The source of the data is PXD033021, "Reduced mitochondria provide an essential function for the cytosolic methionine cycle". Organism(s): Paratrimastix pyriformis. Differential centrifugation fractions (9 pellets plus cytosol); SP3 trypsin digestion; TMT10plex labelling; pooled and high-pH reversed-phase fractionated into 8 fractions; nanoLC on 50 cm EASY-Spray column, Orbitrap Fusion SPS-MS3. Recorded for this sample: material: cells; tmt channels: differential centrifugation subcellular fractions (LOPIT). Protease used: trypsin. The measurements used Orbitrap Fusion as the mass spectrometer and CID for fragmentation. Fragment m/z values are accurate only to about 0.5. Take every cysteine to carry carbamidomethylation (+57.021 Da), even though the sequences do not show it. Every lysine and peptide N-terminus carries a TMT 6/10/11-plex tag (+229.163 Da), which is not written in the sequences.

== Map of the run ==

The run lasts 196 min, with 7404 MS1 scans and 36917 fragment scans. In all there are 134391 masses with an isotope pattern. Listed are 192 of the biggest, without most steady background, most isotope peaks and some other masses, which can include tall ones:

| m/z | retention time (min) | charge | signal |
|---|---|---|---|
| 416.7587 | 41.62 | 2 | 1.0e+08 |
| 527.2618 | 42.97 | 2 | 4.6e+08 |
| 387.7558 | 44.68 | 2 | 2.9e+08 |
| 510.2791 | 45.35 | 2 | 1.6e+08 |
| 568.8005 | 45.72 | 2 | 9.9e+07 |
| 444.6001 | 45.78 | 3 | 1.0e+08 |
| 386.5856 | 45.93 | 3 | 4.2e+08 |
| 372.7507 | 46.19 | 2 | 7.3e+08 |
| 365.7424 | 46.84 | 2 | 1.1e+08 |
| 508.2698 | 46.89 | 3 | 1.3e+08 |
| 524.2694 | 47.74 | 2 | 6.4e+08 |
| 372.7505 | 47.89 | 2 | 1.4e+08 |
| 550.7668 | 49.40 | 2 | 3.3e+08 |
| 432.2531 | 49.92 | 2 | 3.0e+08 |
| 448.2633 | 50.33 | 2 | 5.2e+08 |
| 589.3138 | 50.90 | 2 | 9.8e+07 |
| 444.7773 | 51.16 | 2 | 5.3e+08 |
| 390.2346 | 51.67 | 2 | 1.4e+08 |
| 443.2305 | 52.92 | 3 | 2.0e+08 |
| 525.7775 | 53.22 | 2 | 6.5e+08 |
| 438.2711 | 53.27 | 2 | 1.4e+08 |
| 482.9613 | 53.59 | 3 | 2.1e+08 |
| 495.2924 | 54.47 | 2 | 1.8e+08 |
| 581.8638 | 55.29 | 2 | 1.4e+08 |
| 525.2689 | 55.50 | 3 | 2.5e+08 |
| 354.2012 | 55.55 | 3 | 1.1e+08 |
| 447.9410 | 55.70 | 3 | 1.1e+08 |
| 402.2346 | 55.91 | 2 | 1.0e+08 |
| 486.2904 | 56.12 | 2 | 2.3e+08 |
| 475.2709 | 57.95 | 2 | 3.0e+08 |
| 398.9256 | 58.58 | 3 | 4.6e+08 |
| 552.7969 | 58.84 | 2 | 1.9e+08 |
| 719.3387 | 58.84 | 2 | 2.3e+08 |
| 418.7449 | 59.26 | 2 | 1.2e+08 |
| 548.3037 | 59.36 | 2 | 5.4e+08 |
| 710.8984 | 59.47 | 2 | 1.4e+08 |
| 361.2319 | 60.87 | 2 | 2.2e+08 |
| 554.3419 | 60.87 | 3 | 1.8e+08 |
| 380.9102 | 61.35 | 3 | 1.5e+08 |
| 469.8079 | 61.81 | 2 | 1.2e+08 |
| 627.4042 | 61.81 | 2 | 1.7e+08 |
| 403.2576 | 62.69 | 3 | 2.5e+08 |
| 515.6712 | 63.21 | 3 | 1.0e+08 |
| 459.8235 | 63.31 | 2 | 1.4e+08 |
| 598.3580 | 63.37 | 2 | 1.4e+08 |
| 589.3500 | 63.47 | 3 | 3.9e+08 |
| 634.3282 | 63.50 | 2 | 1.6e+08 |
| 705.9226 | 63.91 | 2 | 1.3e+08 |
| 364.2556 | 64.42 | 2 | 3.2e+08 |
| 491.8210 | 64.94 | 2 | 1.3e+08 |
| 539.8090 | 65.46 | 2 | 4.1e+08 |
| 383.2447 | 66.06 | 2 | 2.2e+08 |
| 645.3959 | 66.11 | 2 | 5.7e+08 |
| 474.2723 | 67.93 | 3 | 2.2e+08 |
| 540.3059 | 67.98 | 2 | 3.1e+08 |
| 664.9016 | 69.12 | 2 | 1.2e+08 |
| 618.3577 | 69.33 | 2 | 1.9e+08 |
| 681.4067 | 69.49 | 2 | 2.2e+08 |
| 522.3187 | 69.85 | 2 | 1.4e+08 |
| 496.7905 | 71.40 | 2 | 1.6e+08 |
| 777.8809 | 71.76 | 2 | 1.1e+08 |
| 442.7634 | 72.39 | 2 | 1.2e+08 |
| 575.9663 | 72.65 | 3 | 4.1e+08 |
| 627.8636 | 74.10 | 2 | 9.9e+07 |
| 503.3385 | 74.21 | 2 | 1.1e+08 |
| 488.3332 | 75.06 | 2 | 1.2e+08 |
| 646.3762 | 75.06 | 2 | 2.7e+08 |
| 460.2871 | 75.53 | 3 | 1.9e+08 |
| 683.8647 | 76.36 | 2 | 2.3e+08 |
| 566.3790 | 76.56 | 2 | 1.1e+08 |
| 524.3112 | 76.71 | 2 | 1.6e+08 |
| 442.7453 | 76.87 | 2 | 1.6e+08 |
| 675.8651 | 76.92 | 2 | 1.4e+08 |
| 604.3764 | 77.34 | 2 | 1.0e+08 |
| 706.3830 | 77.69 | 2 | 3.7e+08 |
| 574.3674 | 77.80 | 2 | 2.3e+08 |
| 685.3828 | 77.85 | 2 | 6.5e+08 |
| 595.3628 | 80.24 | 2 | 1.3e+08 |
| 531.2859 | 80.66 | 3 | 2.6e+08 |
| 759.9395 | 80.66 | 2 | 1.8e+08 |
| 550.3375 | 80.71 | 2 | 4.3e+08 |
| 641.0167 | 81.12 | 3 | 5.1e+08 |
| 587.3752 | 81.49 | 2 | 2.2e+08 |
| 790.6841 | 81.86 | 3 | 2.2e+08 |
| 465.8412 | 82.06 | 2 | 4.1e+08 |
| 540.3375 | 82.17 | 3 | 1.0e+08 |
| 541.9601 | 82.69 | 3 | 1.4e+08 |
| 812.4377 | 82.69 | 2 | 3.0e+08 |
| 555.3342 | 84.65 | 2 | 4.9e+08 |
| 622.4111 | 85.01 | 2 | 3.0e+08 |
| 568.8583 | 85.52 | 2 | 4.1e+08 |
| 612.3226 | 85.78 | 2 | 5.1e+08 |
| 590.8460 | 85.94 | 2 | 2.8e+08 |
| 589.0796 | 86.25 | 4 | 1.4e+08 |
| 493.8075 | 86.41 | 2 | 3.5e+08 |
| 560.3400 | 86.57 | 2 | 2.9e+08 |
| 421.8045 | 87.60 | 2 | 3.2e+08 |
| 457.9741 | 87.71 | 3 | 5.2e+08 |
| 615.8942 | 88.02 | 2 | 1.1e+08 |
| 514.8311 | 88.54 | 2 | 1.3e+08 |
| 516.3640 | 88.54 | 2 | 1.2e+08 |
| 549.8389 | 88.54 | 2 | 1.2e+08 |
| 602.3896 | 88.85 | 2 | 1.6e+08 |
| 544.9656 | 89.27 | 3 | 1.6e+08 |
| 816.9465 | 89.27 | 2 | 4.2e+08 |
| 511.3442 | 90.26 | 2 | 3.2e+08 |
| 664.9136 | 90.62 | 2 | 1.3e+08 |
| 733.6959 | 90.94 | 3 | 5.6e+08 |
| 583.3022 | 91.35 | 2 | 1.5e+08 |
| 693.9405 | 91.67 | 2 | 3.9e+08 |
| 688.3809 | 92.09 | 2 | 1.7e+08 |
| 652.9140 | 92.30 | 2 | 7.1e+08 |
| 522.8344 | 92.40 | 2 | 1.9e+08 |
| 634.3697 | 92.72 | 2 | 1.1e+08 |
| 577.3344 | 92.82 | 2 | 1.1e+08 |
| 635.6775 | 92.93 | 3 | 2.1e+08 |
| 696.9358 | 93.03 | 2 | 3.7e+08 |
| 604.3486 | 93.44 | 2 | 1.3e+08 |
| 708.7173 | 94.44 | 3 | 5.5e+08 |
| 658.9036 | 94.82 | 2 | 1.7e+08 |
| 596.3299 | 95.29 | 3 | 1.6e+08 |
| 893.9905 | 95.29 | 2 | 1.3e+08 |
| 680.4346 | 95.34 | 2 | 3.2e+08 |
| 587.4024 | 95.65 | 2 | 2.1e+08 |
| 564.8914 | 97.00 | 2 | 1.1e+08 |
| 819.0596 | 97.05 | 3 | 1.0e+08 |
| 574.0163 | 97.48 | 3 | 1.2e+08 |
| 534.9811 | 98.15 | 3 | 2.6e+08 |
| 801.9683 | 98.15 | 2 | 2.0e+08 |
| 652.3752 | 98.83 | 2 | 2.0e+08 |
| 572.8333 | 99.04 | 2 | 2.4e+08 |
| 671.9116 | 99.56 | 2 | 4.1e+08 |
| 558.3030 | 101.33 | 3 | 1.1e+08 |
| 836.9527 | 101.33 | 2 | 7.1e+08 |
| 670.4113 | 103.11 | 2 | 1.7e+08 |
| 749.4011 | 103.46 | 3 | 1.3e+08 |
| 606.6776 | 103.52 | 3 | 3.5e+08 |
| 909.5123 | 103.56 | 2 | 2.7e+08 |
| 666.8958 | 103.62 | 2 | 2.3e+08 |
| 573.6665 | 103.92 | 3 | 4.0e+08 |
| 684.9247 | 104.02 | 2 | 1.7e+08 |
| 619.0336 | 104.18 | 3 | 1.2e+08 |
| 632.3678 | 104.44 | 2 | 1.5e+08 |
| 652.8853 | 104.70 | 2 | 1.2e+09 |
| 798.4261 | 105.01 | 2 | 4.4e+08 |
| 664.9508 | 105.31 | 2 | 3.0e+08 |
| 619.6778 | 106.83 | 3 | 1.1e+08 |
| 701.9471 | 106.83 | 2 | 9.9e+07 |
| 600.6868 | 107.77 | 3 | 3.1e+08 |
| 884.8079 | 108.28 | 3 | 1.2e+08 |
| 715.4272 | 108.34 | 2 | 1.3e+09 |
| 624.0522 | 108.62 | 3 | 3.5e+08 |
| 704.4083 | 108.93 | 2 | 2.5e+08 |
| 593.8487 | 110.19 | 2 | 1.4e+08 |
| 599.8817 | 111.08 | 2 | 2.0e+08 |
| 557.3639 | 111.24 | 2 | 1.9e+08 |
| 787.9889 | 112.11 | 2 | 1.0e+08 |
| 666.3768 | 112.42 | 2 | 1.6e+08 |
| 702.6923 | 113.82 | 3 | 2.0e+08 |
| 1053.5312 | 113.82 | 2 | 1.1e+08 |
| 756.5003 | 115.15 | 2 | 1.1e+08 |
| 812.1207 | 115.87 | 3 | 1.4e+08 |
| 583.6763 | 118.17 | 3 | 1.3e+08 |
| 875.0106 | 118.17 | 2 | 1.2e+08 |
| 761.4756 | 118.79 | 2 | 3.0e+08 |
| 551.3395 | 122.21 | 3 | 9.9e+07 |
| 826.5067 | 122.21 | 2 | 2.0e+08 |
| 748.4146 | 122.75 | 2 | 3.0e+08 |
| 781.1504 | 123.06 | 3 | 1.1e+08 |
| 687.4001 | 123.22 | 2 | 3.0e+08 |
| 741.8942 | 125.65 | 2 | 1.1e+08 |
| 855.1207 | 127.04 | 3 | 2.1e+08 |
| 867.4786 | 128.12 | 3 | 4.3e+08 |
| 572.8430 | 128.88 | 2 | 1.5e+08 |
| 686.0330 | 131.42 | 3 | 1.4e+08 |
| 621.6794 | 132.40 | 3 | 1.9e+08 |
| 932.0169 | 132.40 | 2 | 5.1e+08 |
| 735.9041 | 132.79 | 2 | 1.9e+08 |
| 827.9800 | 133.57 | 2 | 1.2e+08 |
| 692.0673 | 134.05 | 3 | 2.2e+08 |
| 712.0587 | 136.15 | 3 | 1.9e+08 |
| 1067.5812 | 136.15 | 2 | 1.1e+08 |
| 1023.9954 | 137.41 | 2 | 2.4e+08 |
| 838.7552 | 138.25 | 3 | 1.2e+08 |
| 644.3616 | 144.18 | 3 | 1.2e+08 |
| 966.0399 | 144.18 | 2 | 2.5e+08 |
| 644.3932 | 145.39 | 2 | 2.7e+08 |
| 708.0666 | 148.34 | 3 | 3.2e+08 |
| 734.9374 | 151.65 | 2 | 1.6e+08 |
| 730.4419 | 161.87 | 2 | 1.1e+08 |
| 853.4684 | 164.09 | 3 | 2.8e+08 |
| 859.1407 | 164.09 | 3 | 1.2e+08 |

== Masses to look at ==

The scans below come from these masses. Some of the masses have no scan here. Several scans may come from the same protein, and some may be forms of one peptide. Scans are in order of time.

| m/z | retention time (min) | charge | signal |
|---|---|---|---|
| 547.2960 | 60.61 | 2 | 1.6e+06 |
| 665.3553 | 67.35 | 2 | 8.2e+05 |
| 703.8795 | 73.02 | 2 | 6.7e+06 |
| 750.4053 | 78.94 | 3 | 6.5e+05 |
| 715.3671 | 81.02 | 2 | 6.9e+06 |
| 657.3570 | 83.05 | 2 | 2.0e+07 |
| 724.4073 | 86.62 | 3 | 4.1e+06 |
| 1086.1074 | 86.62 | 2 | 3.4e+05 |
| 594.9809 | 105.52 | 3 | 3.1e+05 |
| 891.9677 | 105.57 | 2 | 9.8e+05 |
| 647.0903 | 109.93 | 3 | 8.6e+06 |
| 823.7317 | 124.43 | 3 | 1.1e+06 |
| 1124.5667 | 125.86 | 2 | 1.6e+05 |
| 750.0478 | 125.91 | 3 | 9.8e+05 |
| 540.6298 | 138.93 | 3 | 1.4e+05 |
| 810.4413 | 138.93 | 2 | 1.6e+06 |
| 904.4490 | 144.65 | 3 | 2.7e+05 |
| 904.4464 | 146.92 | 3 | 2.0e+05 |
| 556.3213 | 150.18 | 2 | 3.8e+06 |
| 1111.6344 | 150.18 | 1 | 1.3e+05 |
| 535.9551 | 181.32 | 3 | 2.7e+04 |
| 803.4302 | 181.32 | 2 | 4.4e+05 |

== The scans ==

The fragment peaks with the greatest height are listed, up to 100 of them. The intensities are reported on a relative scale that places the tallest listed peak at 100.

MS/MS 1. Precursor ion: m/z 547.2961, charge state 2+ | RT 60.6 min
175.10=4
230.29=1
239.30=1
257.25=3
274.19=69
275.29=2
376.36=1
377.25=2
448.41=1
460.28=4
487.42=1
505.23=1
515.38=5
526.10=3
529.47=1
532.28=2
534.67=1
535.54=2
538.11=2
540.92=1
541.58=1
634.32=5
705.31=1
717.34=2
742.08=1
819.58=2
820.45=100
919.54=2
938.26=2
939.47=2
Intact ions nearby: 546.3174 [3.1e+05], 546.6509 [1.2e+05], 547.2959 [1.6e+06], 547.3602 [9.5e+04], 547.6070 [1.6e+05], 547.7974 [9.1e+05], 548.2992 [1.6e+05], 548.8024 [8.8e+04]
Possible peptides:
  FAGEADVR [very strong]
Protein: Narbonolide/10-deoxymethynolide synthase PikA1 (PAPYR_8948, A0ABQ8U9J5)
Assigned peaks:
y1: 175.10
y2-NH3: 257.25
y2: 274.19
y4: 460.28
b4: 634.32
b6: 820.45
b7: 919.54

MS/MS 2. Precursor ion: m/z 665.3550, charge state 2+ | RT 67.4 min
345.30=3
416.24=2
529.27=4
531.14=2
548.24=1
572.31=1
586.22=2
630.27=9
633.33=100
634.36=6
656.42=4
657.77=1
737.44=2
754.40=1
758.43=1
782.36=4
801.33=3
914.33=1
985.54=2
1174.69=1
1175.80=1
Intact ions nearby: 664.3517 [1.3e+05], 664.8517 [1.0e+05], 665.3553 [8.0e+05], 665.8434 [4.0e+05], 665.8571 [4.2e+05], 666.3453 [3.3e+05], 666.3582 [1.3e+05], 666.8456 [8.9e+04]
Possible peptides:
  DAIGPVPM[Oxidation]ER [very strong]
Protein: Narbonolide/10-deoxymethynolide synthase PikA1 (PAPYR_8948, A0ABQ8U9J5)
Assigned peaks:
b1: 345.30
b3: 529.27
y4: 548.24
y5-NH3: 630.27
precursor-H2O(2+): 656.42
b6: 782.36
y7: 801.33

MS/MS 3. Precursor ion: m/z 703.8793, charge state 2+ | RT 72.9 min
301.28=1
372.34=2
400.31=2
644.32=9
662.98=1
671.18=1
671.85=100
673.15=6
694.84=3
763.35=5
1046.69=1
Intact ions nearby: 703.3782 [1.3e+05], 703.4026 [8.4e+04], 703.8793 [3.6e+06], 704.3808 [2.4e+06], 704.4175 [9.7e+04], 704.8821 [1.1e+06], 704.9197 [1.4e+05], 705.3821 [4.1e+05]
Possible peptides:
  AVM[Oxidation]TDLAVGER [strong]
Protein: Narbonolide/10-deoxymethynolide synthase PikA1 (PAPYR_8948, A0ABQ8U9J5)
Assigned peaks:
b1: 301.28
a2: 372.34
b2: 400.31
y6: 644.32
precursor-H2O(2+): 694.84
b5: 763.35
b8: 1046.69

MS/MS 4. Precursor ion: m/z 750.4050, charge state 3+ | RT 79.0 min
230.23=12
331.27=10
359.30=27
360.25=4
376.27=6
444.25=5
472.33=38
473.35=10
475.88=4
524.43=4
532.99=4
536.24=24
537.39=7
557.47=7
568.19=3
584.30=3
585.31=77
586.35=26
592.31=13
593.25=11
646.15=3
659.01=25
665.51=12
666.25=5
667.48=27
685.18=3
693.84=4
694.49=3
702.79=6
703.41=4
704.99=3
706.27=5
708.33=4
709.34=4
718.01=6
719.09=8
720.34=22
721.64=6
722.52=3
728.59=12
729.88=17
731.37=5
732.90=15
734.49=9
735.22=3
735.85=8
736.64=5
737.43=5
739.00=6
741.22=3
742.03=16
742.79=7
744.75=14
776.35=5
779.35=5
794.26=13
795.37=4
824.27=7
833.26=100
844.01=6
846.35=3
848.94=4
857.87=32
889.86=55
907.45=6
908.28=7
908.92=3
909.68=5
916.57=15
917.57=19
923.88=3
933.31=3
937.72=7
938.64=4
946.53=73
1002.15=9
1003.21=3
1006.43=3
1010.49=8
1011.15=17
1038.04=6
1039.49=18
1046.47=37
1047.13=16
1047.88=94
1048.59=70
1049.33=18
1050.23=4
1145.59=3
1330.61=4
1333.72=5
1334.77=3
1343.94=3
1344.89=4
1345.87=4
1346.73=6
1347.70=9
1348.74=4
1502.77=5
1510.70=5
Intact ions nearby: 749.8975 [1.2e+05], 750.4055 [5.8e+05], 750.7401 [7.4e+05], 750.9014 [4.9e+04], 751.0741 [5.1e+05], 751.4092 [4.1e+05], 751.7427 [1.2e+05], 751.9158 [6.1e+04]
Possible peptides:
  ELIYPAPTANREECK [very strong]
Protein: Narbonolide/10-deoxymethynolide synthase PikA1 (PAPYR_8948, A0ABQ8U9J5)
Assigned peaks:
a1: 331.27
b1 or y1-NH3: 359.30
y1: 376.27
a2: 444.25
b2: 472.33
b2 iso1: 473.35
y2: 536.24
y2 iso1: 537.39
a3: 557.47
b3: 585.31
b3 iso1: 586.35
y3: 665.51
y9(2+): 667.48
b11(2+): 728.59
precursor-H2O(3+): 744.75
y4: 794.26
y4 iso1: 795.37
y12(2+): 833.26
b13(2+): 857.87
y13(2+): 889.86
b6: 916.57
y6-H2O: 1046.47
y9: 1333.72
y9 iso1: 1334.77

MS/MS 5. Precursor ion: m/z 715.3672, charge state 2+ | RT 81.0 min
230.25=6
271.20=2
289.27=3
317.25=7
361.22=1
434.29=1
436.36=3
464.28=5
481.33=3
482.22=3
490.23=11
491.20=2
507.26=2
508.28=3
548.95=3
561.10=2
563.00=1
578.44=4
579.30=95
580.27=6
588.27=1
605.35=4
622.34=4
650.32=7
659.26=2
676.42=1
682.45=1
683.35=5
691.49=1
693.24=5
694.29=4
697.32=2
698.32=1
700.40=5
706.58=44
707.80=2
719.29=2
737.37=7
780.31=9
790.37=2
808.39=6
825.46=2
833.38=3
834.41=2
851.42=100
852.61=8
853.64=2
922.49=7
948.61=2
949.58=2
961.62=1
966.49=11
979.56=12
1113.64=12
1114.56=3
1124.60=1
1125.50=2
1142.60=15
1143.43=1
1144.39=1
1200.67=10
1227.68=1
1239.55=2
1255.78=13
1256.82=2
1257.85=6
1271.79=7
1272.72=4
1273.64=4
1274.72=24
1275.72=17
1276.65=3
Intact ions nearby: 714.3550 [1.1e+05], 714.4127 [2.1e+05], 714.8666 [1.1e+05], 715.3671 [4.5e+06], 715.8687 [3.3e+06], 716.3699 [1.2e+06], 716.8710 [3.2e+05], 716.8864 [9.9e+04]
Possible peptides:
  SFDASANGYIR [very strong]
Protein: Narbonolide/10-deoxymethynolide synthase PikA1 (PAPYR_8948, A0ABQ8U9J5)
Assigned peaks:
y2-NH3: 271.20
a1: 289.27
b1: 317.25
a2: 436.36
b2: 464.28
y4-H2O: 490.23
y4: 508.28
b3: 579.30
b3 iso1: 580.27
y5-NH3: 605.35
b4: 650.32
y6: 693.24
precursor-H2O(2+): 706.58
b5: 737.37
y7: 780.31
b6: 808.39
y8-H2O: 833.38
y8: 851.42
y8 iso1: 852.61
b7: 922.49
y9: 966.49
b8: 979.56
y10: 1113.64
b9: 1142.60
b9 iso1: 1143.43
b10: 1255.78
b10 iso1: 1256.82

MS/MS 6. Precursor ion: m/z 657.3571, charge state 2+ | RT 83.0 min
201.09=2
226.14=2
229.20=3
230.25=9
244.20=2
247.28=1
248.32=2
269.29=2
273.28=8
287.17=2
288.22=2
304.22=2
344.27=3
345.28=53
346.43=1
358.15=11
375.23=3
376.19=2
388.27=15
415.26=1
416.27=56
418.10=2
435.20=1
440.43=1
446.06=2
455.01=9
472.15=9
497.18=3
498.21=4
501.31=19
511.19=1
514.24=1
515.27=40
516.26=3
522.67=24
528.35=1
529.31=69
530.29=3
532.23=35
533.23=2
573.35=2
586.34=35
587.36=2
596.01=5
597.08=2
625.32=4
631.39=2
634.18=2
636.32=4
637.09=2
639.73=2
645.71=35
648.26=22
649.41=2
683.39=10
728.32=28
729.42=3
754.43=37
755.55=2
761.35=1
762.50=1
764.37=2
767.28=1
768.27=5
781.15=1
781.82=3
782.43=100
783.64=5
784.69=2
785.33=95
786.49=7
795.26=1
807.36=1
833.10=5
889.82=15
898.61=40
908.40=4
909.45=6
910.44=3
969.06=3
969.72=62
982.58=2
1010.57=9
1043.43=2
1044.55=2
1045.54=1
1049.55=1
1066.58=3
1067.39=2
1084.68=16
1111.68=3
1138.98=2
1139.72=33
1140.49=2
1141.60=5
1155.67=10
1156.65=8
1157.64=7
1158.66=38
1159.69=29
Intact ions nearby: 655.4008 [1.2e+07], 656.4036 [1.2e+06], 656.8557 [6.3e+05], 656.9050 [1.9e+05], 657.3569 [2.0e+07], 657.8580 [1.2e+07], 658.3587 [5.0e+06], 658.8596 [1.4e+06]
Against scan 2, the neutral mass is about 16.00 Da lighter. The peaks in common include that scan's b1, b3 and b6. Shifted by that mass: scan 2's y4 to 532.23, y7 to 785.33.
Possible peptides:
  DAIGPVPMER [very strong]
Protein: Narbonolide/10-deoxymethynolide synthase PikA1 (PAPYR_8948, A0ABQ8U9J5)
Assigned peaks:
y2-NH3: 287.17
b1: 345.28
a2: 388.27
b2: 416.27
a3: 501.31
y4-NH3: 515.27
y4-NH3 iso1: 516.26
b3: 529.31
b3 iso1: 530.29
y4: 532.23
y4 iso1: 533.23
b4: 586.34
b4 iso1: 587.36
y5: 631.39
precursor-H2O(2+): 648.26
b5: 683.39
y6: 728.32
y6 iso1: 729.42
b6: 782.43
y7: 785.33
y7 iso1: 786.49
y8: 898.61
y9: 969.72
b8: 1010.57
a9: 1111.68
b9: 1139.72

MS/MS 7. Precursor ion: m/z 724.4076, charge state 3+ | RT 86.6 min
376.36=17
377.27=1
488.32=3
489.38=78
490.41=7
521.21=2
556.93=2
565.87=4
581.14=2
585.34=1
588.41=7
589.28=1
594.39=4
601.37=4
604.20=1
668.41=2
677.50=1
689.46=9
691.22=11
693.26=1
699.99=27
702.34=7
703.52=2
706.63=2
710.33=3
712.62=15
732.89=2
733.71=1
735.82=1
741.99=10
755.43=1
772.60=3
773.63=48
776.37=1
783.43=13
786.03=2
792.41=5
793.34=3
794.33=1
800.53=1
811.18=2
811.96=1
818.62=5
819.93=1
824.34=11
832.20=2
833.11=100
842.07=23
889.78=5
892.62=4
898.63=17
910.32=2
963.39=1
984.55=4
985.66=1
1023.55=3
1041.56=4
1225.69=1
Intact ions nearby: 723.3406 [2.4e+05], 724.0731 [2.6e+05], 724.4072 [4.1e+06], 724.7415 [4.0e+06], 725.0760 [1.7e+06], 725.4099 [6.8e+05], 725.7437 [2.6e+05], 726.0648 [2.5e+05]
Possible peptides:
  SNGLTAPNGPSQETVIK [very strong]
Protein: Narbonolide/10-deoxymethynolide synthase PikA1 (PAPYR_8948, A0ABQ8U9J5)
Assigned peaks:
y1: 376.36
y1 iso1: 377.27
b3: 488.32
y2: 489.38
y2 iso1: 490.41
y8(2+): 565.87
y3: 588.41
y3 iso1: 589.28
y9(2+): 594.39
b4: 601.37
b12-H2O(2+): 668.41
y4: 689.46
y11-H2O(2+) or y11-NH3(2+): 691.22
y11(2+): 699.99
b5: 702.34
b5 iso1: 703.52
b13(2+): 741.99
b6: 773.63
b14-H2O(2+): 783.43
y13(2+): 786.03
b14(2+): 792.41
y5: 818.62
b15-H2O(2+): 833.11
b15(2+): 842.07
b16(2+): 898.63
b8: 984.55
b8 iso1: 985.66
b9-H2O: 1023.55
b9: 1041.56
b11: 1225.69

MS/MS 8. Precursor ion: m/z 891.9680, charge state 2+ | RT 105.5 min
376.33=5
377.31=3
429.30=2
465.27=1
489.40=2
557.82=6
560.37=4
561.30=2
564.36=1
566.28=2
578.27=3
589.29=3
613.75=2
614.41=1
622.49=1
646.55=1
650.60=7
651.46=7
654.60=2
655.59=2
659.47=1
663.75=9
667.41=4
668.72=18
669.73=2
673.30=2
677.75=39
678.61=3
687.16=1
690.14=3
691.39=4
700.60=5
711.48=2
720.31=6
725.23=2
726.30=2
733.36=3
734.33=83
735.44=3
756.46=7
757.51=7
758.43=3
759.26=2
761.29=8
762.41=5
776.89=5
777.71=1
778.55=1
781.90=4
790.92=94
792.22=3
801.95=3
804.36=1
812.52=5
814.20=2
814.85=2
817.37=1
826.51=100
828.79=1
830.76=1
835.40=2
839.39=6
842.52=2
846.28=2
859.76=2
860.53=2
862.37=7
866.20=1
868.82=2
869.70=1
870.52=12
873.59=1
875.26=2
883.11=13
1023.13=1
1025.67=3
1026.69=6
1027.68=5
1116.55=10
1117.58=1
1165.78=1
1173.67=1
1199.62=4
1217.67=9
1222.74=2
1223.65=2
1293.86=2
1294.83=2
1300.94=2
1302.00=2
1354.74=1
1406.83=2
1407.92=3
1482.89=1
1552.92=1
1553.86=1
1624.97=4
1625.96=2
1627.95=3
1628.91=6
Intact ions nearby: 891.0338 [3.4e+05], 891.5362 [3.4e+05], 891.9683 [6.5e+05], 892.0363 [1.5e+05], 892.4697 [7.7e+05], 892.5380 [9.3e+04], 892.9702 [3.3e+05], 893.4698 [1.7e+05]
Possible peptides:
  AAGCTAEPETHLLAL [very strong]
Protein: Narbonolide/10-deoxymethynolide synthase PikA1 (PAPYR_8948, A0ABQ8U9J5)
Assigned peaks:
b4: 589.29
y6: 667.41
y12-H2O(2+) or b11-H2O(2+): 668.72
y12(2+) or b11(2+): 677.75
a6: 733.36
b12(2+): 734.33
b6: 761.29
b6 iso1: 762.41
b13(2+): 790.92
b14(2+): 826.51
precursor-H2O(2+): 883.11
b9: 1116.55
b9 iso1: 1117.58
b10-H2O: 1199.62
b10: 1217.67

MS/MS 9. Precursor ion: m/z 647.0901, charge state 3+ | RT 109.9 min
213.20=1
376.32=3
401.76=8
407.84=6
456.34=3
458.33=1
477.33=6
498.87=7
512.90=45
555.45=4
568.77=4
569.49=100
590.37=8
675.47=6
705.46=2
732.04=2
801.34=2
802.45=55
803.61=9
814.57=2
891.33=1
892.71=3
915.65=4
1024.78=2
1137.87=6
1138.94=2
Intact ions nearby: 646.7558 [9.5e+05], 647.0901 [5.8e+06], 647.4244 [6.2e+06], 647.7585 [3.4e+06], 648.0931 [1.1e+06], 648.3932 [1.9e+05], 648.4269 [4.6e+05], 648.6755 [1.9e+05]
Possible peptides:
  KLNPLIPDITK [very strong]
Protein: Narbonolide/10-deoxymethynolide synthase PikA1 (PAPYR_8948, A0ABQ8U9J5)
Assigned peaks:
y1: 376.32
y5(2+): 401.76
b3(2+): 407.84
b4(2+): 456.34
y2: 477.33
b5(2+): 512.90
b6(2+): 569.49
y3: 590.37
b8(2+): 675.47
y4: 705.46
y5: 802.45
y5 iso1: 803.61
b3: 814.57
y6: 915.65
b5: 1024.78
b6: 1137.87
b6 iso1: 1138.94

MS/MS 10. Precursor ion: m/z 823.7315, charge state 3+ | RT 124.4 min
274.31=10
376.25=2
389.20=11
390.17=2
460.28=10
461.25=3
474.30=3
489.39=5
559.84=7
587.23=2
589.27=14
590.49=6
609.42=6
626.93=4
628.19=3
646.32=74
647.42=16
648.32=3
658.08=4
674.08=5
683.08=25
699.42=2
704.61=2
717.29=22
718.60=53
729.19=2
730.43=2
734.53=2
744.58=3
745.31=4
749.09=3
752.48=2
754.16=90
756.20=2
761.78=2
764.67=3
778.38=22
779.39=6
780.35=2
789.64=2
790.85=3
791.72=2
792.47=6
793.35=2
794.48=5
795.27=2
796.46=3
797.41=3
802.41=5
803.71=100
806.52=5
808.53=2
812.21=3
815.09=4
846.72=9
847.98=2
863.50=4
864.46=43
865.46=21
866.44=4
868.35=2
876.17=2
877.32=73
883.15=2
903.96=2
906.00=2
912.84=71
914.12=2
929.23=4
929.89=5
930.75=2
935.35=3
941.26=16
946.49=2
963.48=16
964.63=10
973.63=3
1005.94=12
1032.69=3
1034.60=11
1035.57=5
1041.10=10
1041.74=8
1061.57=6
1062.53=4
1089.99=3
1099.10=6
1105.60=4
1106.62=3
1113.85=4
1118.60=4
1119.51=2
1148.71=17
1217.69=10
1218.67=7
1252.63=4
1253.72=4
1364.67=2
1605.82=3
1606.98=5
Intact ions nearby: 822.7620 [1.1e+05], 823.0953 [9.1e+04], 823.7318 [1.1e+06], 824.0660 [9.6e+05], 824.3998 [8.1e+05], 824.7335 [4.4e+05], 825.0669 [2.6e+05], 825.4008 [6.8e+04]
Possible peptides:
  LMGSCPGEGVM[Oxidation]AAVFAGEADVR [very strong]
Protein: Narbonolide/10-deoxymethynolide synthase PikA1 (PAPYR_8948, A0ABQ8U9J5)
Assigned peaks:
y2: 274.31
y3: 389.20
y3 iso1: 390.17
y4: 460.28
y4 iso1: 461.25
b2: 474.30
y5: 589.27
y12(2+): 626.93
y6: 646.32
y6 iso1: 647.42
b11(2+): 683.08
y7: 717.29
b12(2+): 718.60
b13(2+): 754.16
b5: 778.38
b5 iso1: 779.39
b14(2+): 803.71
y17(2+): 846.72
y8: 864.46
y8 iso1: 865.46
b15(2+): 877.32
b16(2+): 912.84
b17(2+): 941.26
y9-NH3: 946.49
y9: 963.48
y9 iso1: 964.63
b18(2+): 1005.94
y10: 1034.60
y10 iso1: 1035.57
b19(2+): 1041.10
b8: 1061.57
b8 iso1: 1062.53
y11: 1105.60
y11 iso1: 1106.62
b9: 1118.60
b9 iso1: 1119.51
b10: 1217.69
b10 iso1: 1218.67
y12: 1252.63
y12 iso1: 1253.72
b11: 1364.67
b14: 1605.82

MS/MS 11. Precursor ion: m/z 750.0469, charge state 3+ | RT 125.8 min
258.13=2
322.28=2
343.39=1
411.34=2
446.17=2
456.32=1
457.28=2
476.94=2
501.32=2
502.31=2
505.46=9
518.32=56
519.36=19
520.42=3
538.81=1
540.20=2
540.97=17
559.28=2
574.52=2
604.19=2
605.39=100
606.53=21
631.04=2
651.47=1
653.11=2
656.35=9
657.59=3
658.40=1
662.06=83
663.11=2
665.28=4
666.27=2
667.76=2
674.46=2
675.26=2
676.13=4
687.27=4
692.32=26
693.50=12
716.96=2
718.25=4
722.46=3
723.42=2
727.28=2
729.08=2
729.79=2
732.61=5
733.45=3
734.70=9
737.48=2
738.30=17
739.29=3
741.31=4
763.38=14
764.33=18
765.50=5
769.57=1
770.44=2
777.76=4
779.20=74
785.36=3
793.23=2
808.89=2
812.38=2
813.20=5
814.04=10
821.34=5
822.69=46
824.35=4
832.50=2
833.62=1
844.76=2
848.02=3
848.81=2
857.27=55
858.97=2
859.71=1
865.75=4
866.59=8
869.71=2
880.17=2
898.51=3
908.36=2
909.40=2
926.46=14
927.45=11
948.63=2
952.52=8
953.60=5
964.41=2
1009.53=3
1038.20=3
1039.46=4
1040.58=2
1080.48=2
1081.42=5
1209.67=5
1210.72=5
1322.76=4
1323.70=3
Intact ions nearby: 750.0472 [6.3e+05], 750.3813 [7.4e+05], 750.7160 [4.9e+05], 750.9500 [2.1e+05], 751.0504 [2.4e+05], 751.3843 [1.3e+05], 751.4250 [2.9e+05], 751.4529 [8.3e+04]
Possible peptides:
  GSQYVGMGAELYASSPVFR [very strong]
Protein: Narbonolide/10-deoxymethynolide synthase PikA1 (PAPYR_8948, A0ABQ8U9J5)
Assigned peaks:
y2: 322.28
b3: 502.31
b8(2+): 505.46
y4: 518.32
y4 iso1: 519.36
b9(2+): 540.97
y5: 605.39
y5 iso1: 606.53
b11(2+): 662.06
b4: 665.28
b4 iso1: 666.27
y6: 692.32
y6 iso1: 693.50
y7: 763.38
b5: 764.33
b5 iso1: 765.50
b13(2+): 779.20
b6: 821.34
b14(2+): 822.69
b15-H2O(2+): 857.27
y8: 926.46
b7: 952.52
b7 iso1: 953.60
b8: 1009.53
y9: 1039.46
y9 iso1: 1040.58
b9: 1080.48
b10: 1209.67
b10 iso1: 1210.72
b11: 1322.76
b11 iso1: 1323.70

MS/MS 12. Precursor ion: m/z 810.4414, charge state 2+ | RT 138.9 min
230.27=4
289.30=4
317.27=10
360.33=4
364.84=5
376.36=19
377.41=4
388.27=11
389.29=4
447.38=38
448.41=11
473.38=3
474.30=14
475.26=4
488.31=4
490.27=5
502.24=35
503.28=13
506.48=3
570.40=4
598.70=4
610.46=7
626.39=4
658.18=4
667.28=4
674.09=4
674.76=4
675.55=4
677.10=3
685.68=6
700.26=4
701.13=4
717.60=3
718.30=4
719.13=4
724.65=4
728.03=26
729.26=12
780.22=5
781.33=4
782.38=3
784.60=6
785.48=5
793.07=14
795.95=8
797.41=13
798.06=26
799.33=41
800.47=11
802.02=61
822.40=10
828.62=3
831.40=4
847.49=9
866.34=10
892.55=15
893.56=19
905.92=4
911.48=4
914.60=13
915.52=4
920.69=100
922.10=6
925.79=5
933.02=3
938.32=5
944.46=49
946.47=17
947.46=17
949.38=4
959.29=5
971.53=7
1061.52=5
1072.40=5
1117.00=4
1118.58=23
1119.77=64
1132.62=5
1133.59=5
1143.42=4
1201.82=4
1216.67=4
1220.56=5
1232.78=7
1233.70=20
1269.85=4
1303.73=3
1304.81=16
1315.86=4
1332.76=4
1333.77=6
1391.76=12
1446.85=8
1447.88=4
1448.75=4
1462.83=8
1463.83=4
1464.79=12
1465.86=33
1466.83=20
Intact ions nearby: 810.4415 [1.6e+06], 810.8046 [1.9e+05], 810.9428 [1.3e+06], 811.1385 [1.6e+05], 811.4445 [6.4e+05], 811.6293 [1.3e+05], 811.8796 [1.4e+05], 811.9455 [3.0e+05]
Possible peptides:
  SANPEAFWSLLR [very strong]
Protein: Narbonolide/10-deoxymethynolide synthase PikA1 (PAPYR_8948, A0ABQ8U9J5)
Assigned peaks:
b1: 317.27
b2: 388.27
a3: 474.30
y4: 488.31
b3: 502.24
b3 iso1: 503.28
a5: 700.26
b6: 799.33
b6 iso1: 800.47
y7: 892.55
b7: 946.47
y9: 1118.58
b8: 1132.62
y11: 1303.73
b10: 1332.76

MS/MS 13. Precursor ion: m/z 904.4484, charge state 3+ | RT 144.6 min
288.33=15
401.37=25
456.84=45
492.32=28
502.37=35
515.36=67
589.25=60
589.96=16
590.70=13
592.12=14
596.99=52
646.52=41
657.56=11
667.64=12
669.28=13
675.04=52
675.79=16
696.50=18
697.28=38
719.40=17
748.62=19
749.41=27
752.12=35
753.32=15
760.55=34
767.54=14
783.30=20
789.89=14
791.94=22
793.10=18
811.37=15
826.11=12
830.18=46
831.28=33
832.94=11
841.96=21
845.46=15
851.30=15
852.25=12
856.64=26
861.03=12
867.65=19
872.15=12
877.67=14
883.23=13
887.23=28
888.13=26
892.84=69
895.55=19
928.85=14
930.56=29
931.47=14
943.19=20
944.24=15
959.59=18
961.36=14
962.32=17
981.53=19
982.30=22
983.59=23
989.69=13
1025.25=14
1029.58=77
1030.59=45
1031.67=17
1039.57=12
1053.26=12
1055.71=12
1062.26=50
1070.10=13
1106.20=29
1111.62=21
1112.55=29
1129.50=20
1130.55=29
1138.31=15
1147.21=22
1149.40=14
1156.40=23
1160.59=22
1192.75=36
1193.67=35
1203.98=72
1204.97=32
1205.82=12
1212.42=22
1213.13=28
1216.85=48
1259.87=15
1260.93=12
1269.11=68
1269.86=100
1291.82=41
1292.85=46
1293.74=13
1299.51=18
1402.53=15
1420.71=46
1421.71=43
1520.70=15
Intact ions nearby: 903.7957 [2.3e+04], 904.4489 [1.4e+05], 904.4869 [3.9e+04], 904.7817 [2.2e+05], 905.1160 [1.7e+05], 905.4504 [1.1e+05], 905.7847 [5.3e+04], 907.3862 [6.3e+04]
Possible peptides:
  VMNTPTGVYVGM[Oxidation]SFDDYSTLLR [very strong]
Protein: Narbonolide/10-deoxymethynolide synthase PikA1 (PAPYR_8948, A0ABQ8U9J5)
Assigned peaks:
y2: 288.33
y3: 401.37
y4: 502.37
y5: 589.25
b11(2+): 675.04
b12(2+): 748.62
y13(2+): 760.55
b13(2+): 791.94
y14(2+): 841.96
y7: 867.65
b7: 930.56
b7 iso1: 931.47
b8: 1029.58
b8 iso1: 1030.59
b17-H2O(2+): 1053.26
b17(2+): 1062.26
y9-H2O: 1111.62
y9-NH3: 1112.55
y9: 1129.50
b19-H2O(2+): 1147.21
b19(2+): 1156.40
b9: 1192.75
y10: 1216.85
b21(2+): 1269.11
b10: 1291.82
y12: 1420.71
y12 iso1: 1421.71

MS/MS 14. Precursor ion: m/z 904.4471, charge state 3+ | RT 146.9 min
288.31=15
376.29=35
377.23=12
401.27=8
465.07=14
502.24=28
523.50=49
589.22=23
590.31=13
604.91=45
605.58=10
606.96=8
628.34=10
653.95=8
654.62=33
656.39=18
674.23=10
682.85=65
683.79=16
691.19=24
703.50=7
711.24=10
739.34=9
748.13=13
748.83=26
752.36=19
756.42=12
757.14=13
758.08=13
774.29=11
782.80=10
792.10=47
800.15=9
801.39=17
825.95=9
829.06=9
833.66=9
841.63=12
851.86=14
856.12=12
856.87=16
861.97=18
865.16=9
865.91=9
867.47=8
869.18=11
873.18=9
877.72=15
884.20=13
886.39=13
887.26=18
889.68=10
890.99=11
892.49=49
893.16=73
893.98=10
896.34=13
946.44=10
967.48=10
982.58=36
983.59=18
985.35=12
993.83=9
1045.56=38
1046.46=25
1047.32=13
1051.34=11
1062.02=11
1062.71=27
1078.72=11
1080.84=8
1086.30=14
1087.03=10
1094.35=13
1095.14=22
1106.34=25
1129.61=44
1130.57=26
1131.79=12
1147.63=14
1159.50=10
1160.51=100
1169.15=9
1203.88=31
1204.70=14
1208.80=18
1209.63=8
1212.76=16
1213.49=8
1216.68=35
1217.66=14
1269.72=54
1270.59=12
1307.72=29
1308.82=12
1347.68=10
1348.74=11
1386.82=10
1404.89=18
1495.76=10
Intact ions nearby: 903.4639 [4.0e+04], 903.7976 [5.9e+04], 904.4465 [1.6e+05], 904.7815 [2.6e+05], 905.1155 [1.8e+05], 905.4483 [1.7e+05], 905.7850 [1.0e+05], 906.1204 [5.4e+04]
Same precursor as scan 13, but 2 min later. A modification may sit on another residue here, which would move the fragments between the two sites. The peaks in common include that scan's b13(2+), y2, y3, y4, y5, y7, y9 and y10.
Possible peptides:
  VM[Oxidation]NTPTGVYVGMSFDDYSTLLR [very strong]
Protein: Narbonolide/10-deoxymethynolide synthase PikA1 (PAPYR_8948, A0ABQ8U9J5)
Assigned peaks:
y2: 288.31
y3: 401.27
y4: 502.24
b8(2+): 523.50
y5: 589.22
b9(2+): 604.91
b11(2+): 682.85
y6 or y13(2+): 752.36
b13(2+): 792.10
y7: 867.47
b6: 889.68
b7: 946.44
y8: 982.58
y8 iso1: 983.59
b8: 1045.56
b8 iso1: 1046.46
y9: 1129.61
y9 iso1: 1130.57
b20-H2O(2+): 1203.88
b9: 1208.80
b9 iso1: 1209.63
b20(2+): 1212.76
y10: 1216.68
y10 iso1: 1217.66
b10: 1307.72
b10 iso1: 1308.82
y11: 1347.68
b12: 1495.76

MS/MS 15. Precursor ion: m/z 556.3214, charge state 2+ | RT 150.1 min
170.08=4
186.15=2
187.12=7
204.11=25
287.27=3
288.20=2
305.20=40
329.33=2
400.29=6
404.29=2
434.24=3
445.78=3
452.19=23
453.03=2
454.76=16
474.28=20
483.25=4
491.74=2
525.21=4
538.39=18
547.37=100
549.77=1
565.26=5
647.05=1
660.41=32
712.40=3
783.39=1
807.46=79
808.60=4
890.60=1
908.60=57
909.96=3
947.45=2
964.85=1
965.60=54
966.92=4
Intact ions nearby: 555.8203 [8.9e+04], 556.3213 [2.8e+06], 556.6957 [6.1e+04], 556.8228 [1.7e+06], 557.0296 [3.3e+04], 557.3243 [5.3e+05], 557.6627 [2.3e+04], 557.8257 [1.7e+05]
Possible peptides:
  VAFLFTGQ [very strong]
Protein: Narbonolide/10-deoxymethynolide synthase PikA1 (PAPYR_8948, A0ABQ8U9J5)
Assigned peaks:
y2-H2O: 186.15
y2-NH3: 187.12
y2: 204.11
y3-H2O: 287.27
y3: 305.20
b1: 329.33
b2: 400.29
y4-H2O: 434.24
y4: 452.19
y4 iso1: 453.03
y5: 565.26
b4: 660.41
y6: 712.40
b5: 807.46
b5 iso1: 808.60
b6-H2O: 890.60
b6: 908.60
b7: 965.60

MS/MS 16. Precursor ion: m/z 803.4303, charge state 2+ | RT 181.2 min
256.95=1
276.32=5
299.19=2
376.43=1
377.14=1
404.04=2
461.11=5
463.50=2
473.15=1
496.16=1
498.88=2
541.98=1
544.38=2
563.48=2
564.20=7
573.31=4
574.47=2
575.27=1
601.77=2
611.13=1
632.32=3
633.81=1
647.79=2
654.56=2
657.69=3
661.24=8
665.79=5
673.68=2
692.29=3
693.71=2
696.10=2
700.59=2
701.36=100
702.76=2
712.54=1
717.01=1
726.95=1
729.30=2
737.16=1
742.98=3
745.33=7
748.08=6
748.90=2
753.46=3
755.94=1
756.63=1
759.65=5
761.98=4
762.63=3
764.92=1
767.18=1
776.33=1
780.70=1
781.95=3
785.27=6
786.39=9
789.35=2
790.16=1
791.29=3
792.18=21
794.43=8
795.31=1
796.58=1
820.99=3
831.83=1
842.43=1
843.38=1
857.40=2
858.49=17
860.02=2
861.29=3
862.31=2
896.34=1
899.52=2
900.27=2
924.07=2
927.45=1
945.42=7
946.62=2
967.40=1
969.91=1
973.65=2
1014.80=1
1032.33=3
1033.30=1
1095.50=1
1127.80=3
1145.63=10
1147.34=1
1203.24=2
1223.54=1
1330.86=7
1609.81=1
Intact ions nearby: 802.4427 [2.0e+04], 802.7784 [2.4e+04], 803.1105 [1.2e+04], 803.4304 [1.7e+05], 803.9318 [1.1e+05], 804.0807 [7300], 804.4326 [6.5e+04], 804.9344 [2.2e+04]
Possible peptides:
  GMDVLLSSIGQAW [very strong]
Protein: Narbonolide/10-deoxymethynolide synthase PikA1 (PAPYR_8948, A0ABQ8U9J5)
Assigned peaks:
y4: 461.11
b4: 632.32
y6: 661.24
b5: 745.33
precursor-H2O(2+): 794.43
b6: 858.49
y8: 861.29
y8 iso1: 862.31
b7: 945.42
b7 iso1: 946.62
b8: 1032.33
b8 iso1: 1033.30
b9: 1145.63
b11: 1330.86

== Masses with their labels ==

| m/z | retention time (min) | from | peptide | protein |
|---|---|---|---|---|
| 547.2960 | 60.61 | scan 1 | FAGEADVR | Narbonolide/10-deoxymethynolide synthase PikA1 (A0ABQ8U9J5) |
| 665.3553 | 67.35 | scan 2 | DAIGPVPM[Oxidation]ER | Narbonolide/10-deoxymethynolide synthase PikA1 (A0ABQ8U9J5) |
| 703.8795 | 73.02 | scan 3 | AVM[Oxidation]TDLAVGER | Narbonolide/10-deoxymethynolide synthase PikA1 (A0ABQ8U9J5) |
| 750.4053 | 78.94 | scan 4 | ELIYPAPTANREECK | Narbonolide/10-deoxymethynolide synthase PikA1 (A0ABQ8U9J5) |
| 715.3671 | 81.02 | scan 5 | SFDASANGYIR | Narbonolide/10-deoxymethynolide synthase PikA1 (A0ABQ8U9J5) |
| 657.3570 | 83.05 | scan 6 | DAIGPVPMER | Narbonolide/10-deoxymethynolide synthase PikA1 (A0ABQ8U9J5) |
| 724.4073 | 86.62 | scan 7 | SNGLTAPNGPSQETVIK | Narbonolide/10-deoxymethynolide synthase PikA1 (A0ABQ8U9J5) |
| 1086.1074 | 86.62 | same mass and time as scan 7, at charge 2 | SNGLTAPNGPSQETVIK | Narbonolide/10-deoxymethynolide synthase PikA1 (A0ABQ8U9J5) |
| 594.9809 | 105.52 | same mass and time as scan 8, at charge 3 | AAGCTAEPETHLLAL | Narbonolide/10-deoxymethynolide synthase PikA1 (A0ABQ8U9J5) |
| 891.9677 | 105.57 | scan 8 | AAGCTAEPETHLLAL | Narbonolide/10-deoxymethynolide synthase PikA1 (A0ABQ8U9J5) |
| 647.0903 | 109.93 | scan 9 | KLNPLIPDITK | Narbonolide/10-deoxymethynolide synthase PikA1 (A0ABQ8U9J5) |
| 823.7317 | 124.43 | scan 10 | LMGSCPGEGVM[Oxidation]AAVFAGEADVR | Narbonolide/10-deoxymethynolide synthase PikA1 (A0ABQ8U9J5) |
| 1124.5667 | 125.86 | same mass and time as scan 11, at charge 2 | GSQYVGMGAELYASSPVFR | Narbonolide/10-deoxymethynolide synthase PikA1 (A0ABQ8U9J5) |
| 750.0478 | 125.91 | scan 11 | GSQYVGMGAELYASSPVFR | Narbonolide/10-deoxymethynolide synthase PikA1 (A0ABQ8U9J5) |
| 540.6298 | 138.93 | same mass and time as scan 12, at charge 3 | SANPEAFWSLLR | Narbonolide/10-deoxymethynolide synthase PikA1 (A0ABQ8U9J5) |
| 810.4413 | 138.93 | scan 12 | SANPEAFWSLLR | Narbonolide/10-deoxymethynolide synthase PikA1 (A0ABQ8U9J5) |
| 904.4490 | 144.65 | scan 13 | VMNTPTGVYVGM[Oxidation]SFDDYSTLLR | Narbonolide/10-deoxymethynolide synthase PikA1 (A0ABQ8U9J5) |
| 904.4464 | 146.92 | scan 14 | VM[Oxidation]NTPTGVYVGMSFDDYSTLLR | Narbonolide/10-deoxymethynolide synthase PikA1 (A0ABQ8U9J5) |
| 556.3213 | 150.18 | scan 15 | VAFLFTGQ | Narbonolide/10-deoxymethynolide synthase PikA1 (A0ABQ8U9J5) |
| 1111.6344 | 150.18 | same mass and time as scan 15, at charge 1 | VAFLFTGQ | Narbonolide/10-deoxymethynolide synthase PikA1 (A0ABQ8U9J5) |
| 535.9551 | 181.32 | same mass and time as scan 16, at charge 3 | GMDVLLSSIGQAW | Narbonolide/10-deoxymethynolide synthase PikA1 (A0ABQ8U9J5) |
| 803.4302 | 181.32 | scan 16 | GMDVLLSSIGQAW | Narbonolide/10-deoxymethynolide synthase PikA1 (A0ABQ8U9J5) |

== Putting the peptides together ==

- Scans 1, 2, 3, 4, 5, 6, 7, 8, 9, 10, 11, 12, 13, 14, 15 and 16: 14 peptides of Narbonolide/10-deoxymethynolide synthase PikA1 (PAPYR_8948, A0ABQ8U9J5). These scans cover residues 8370-8384, 8469-8495, 8516-8530, 8596-8628, 8782-8794, 9295-9306, 9310-9319, 9390-9411, 9505-9515, 9552-9568 and 9656-9666 of its 17079 residues.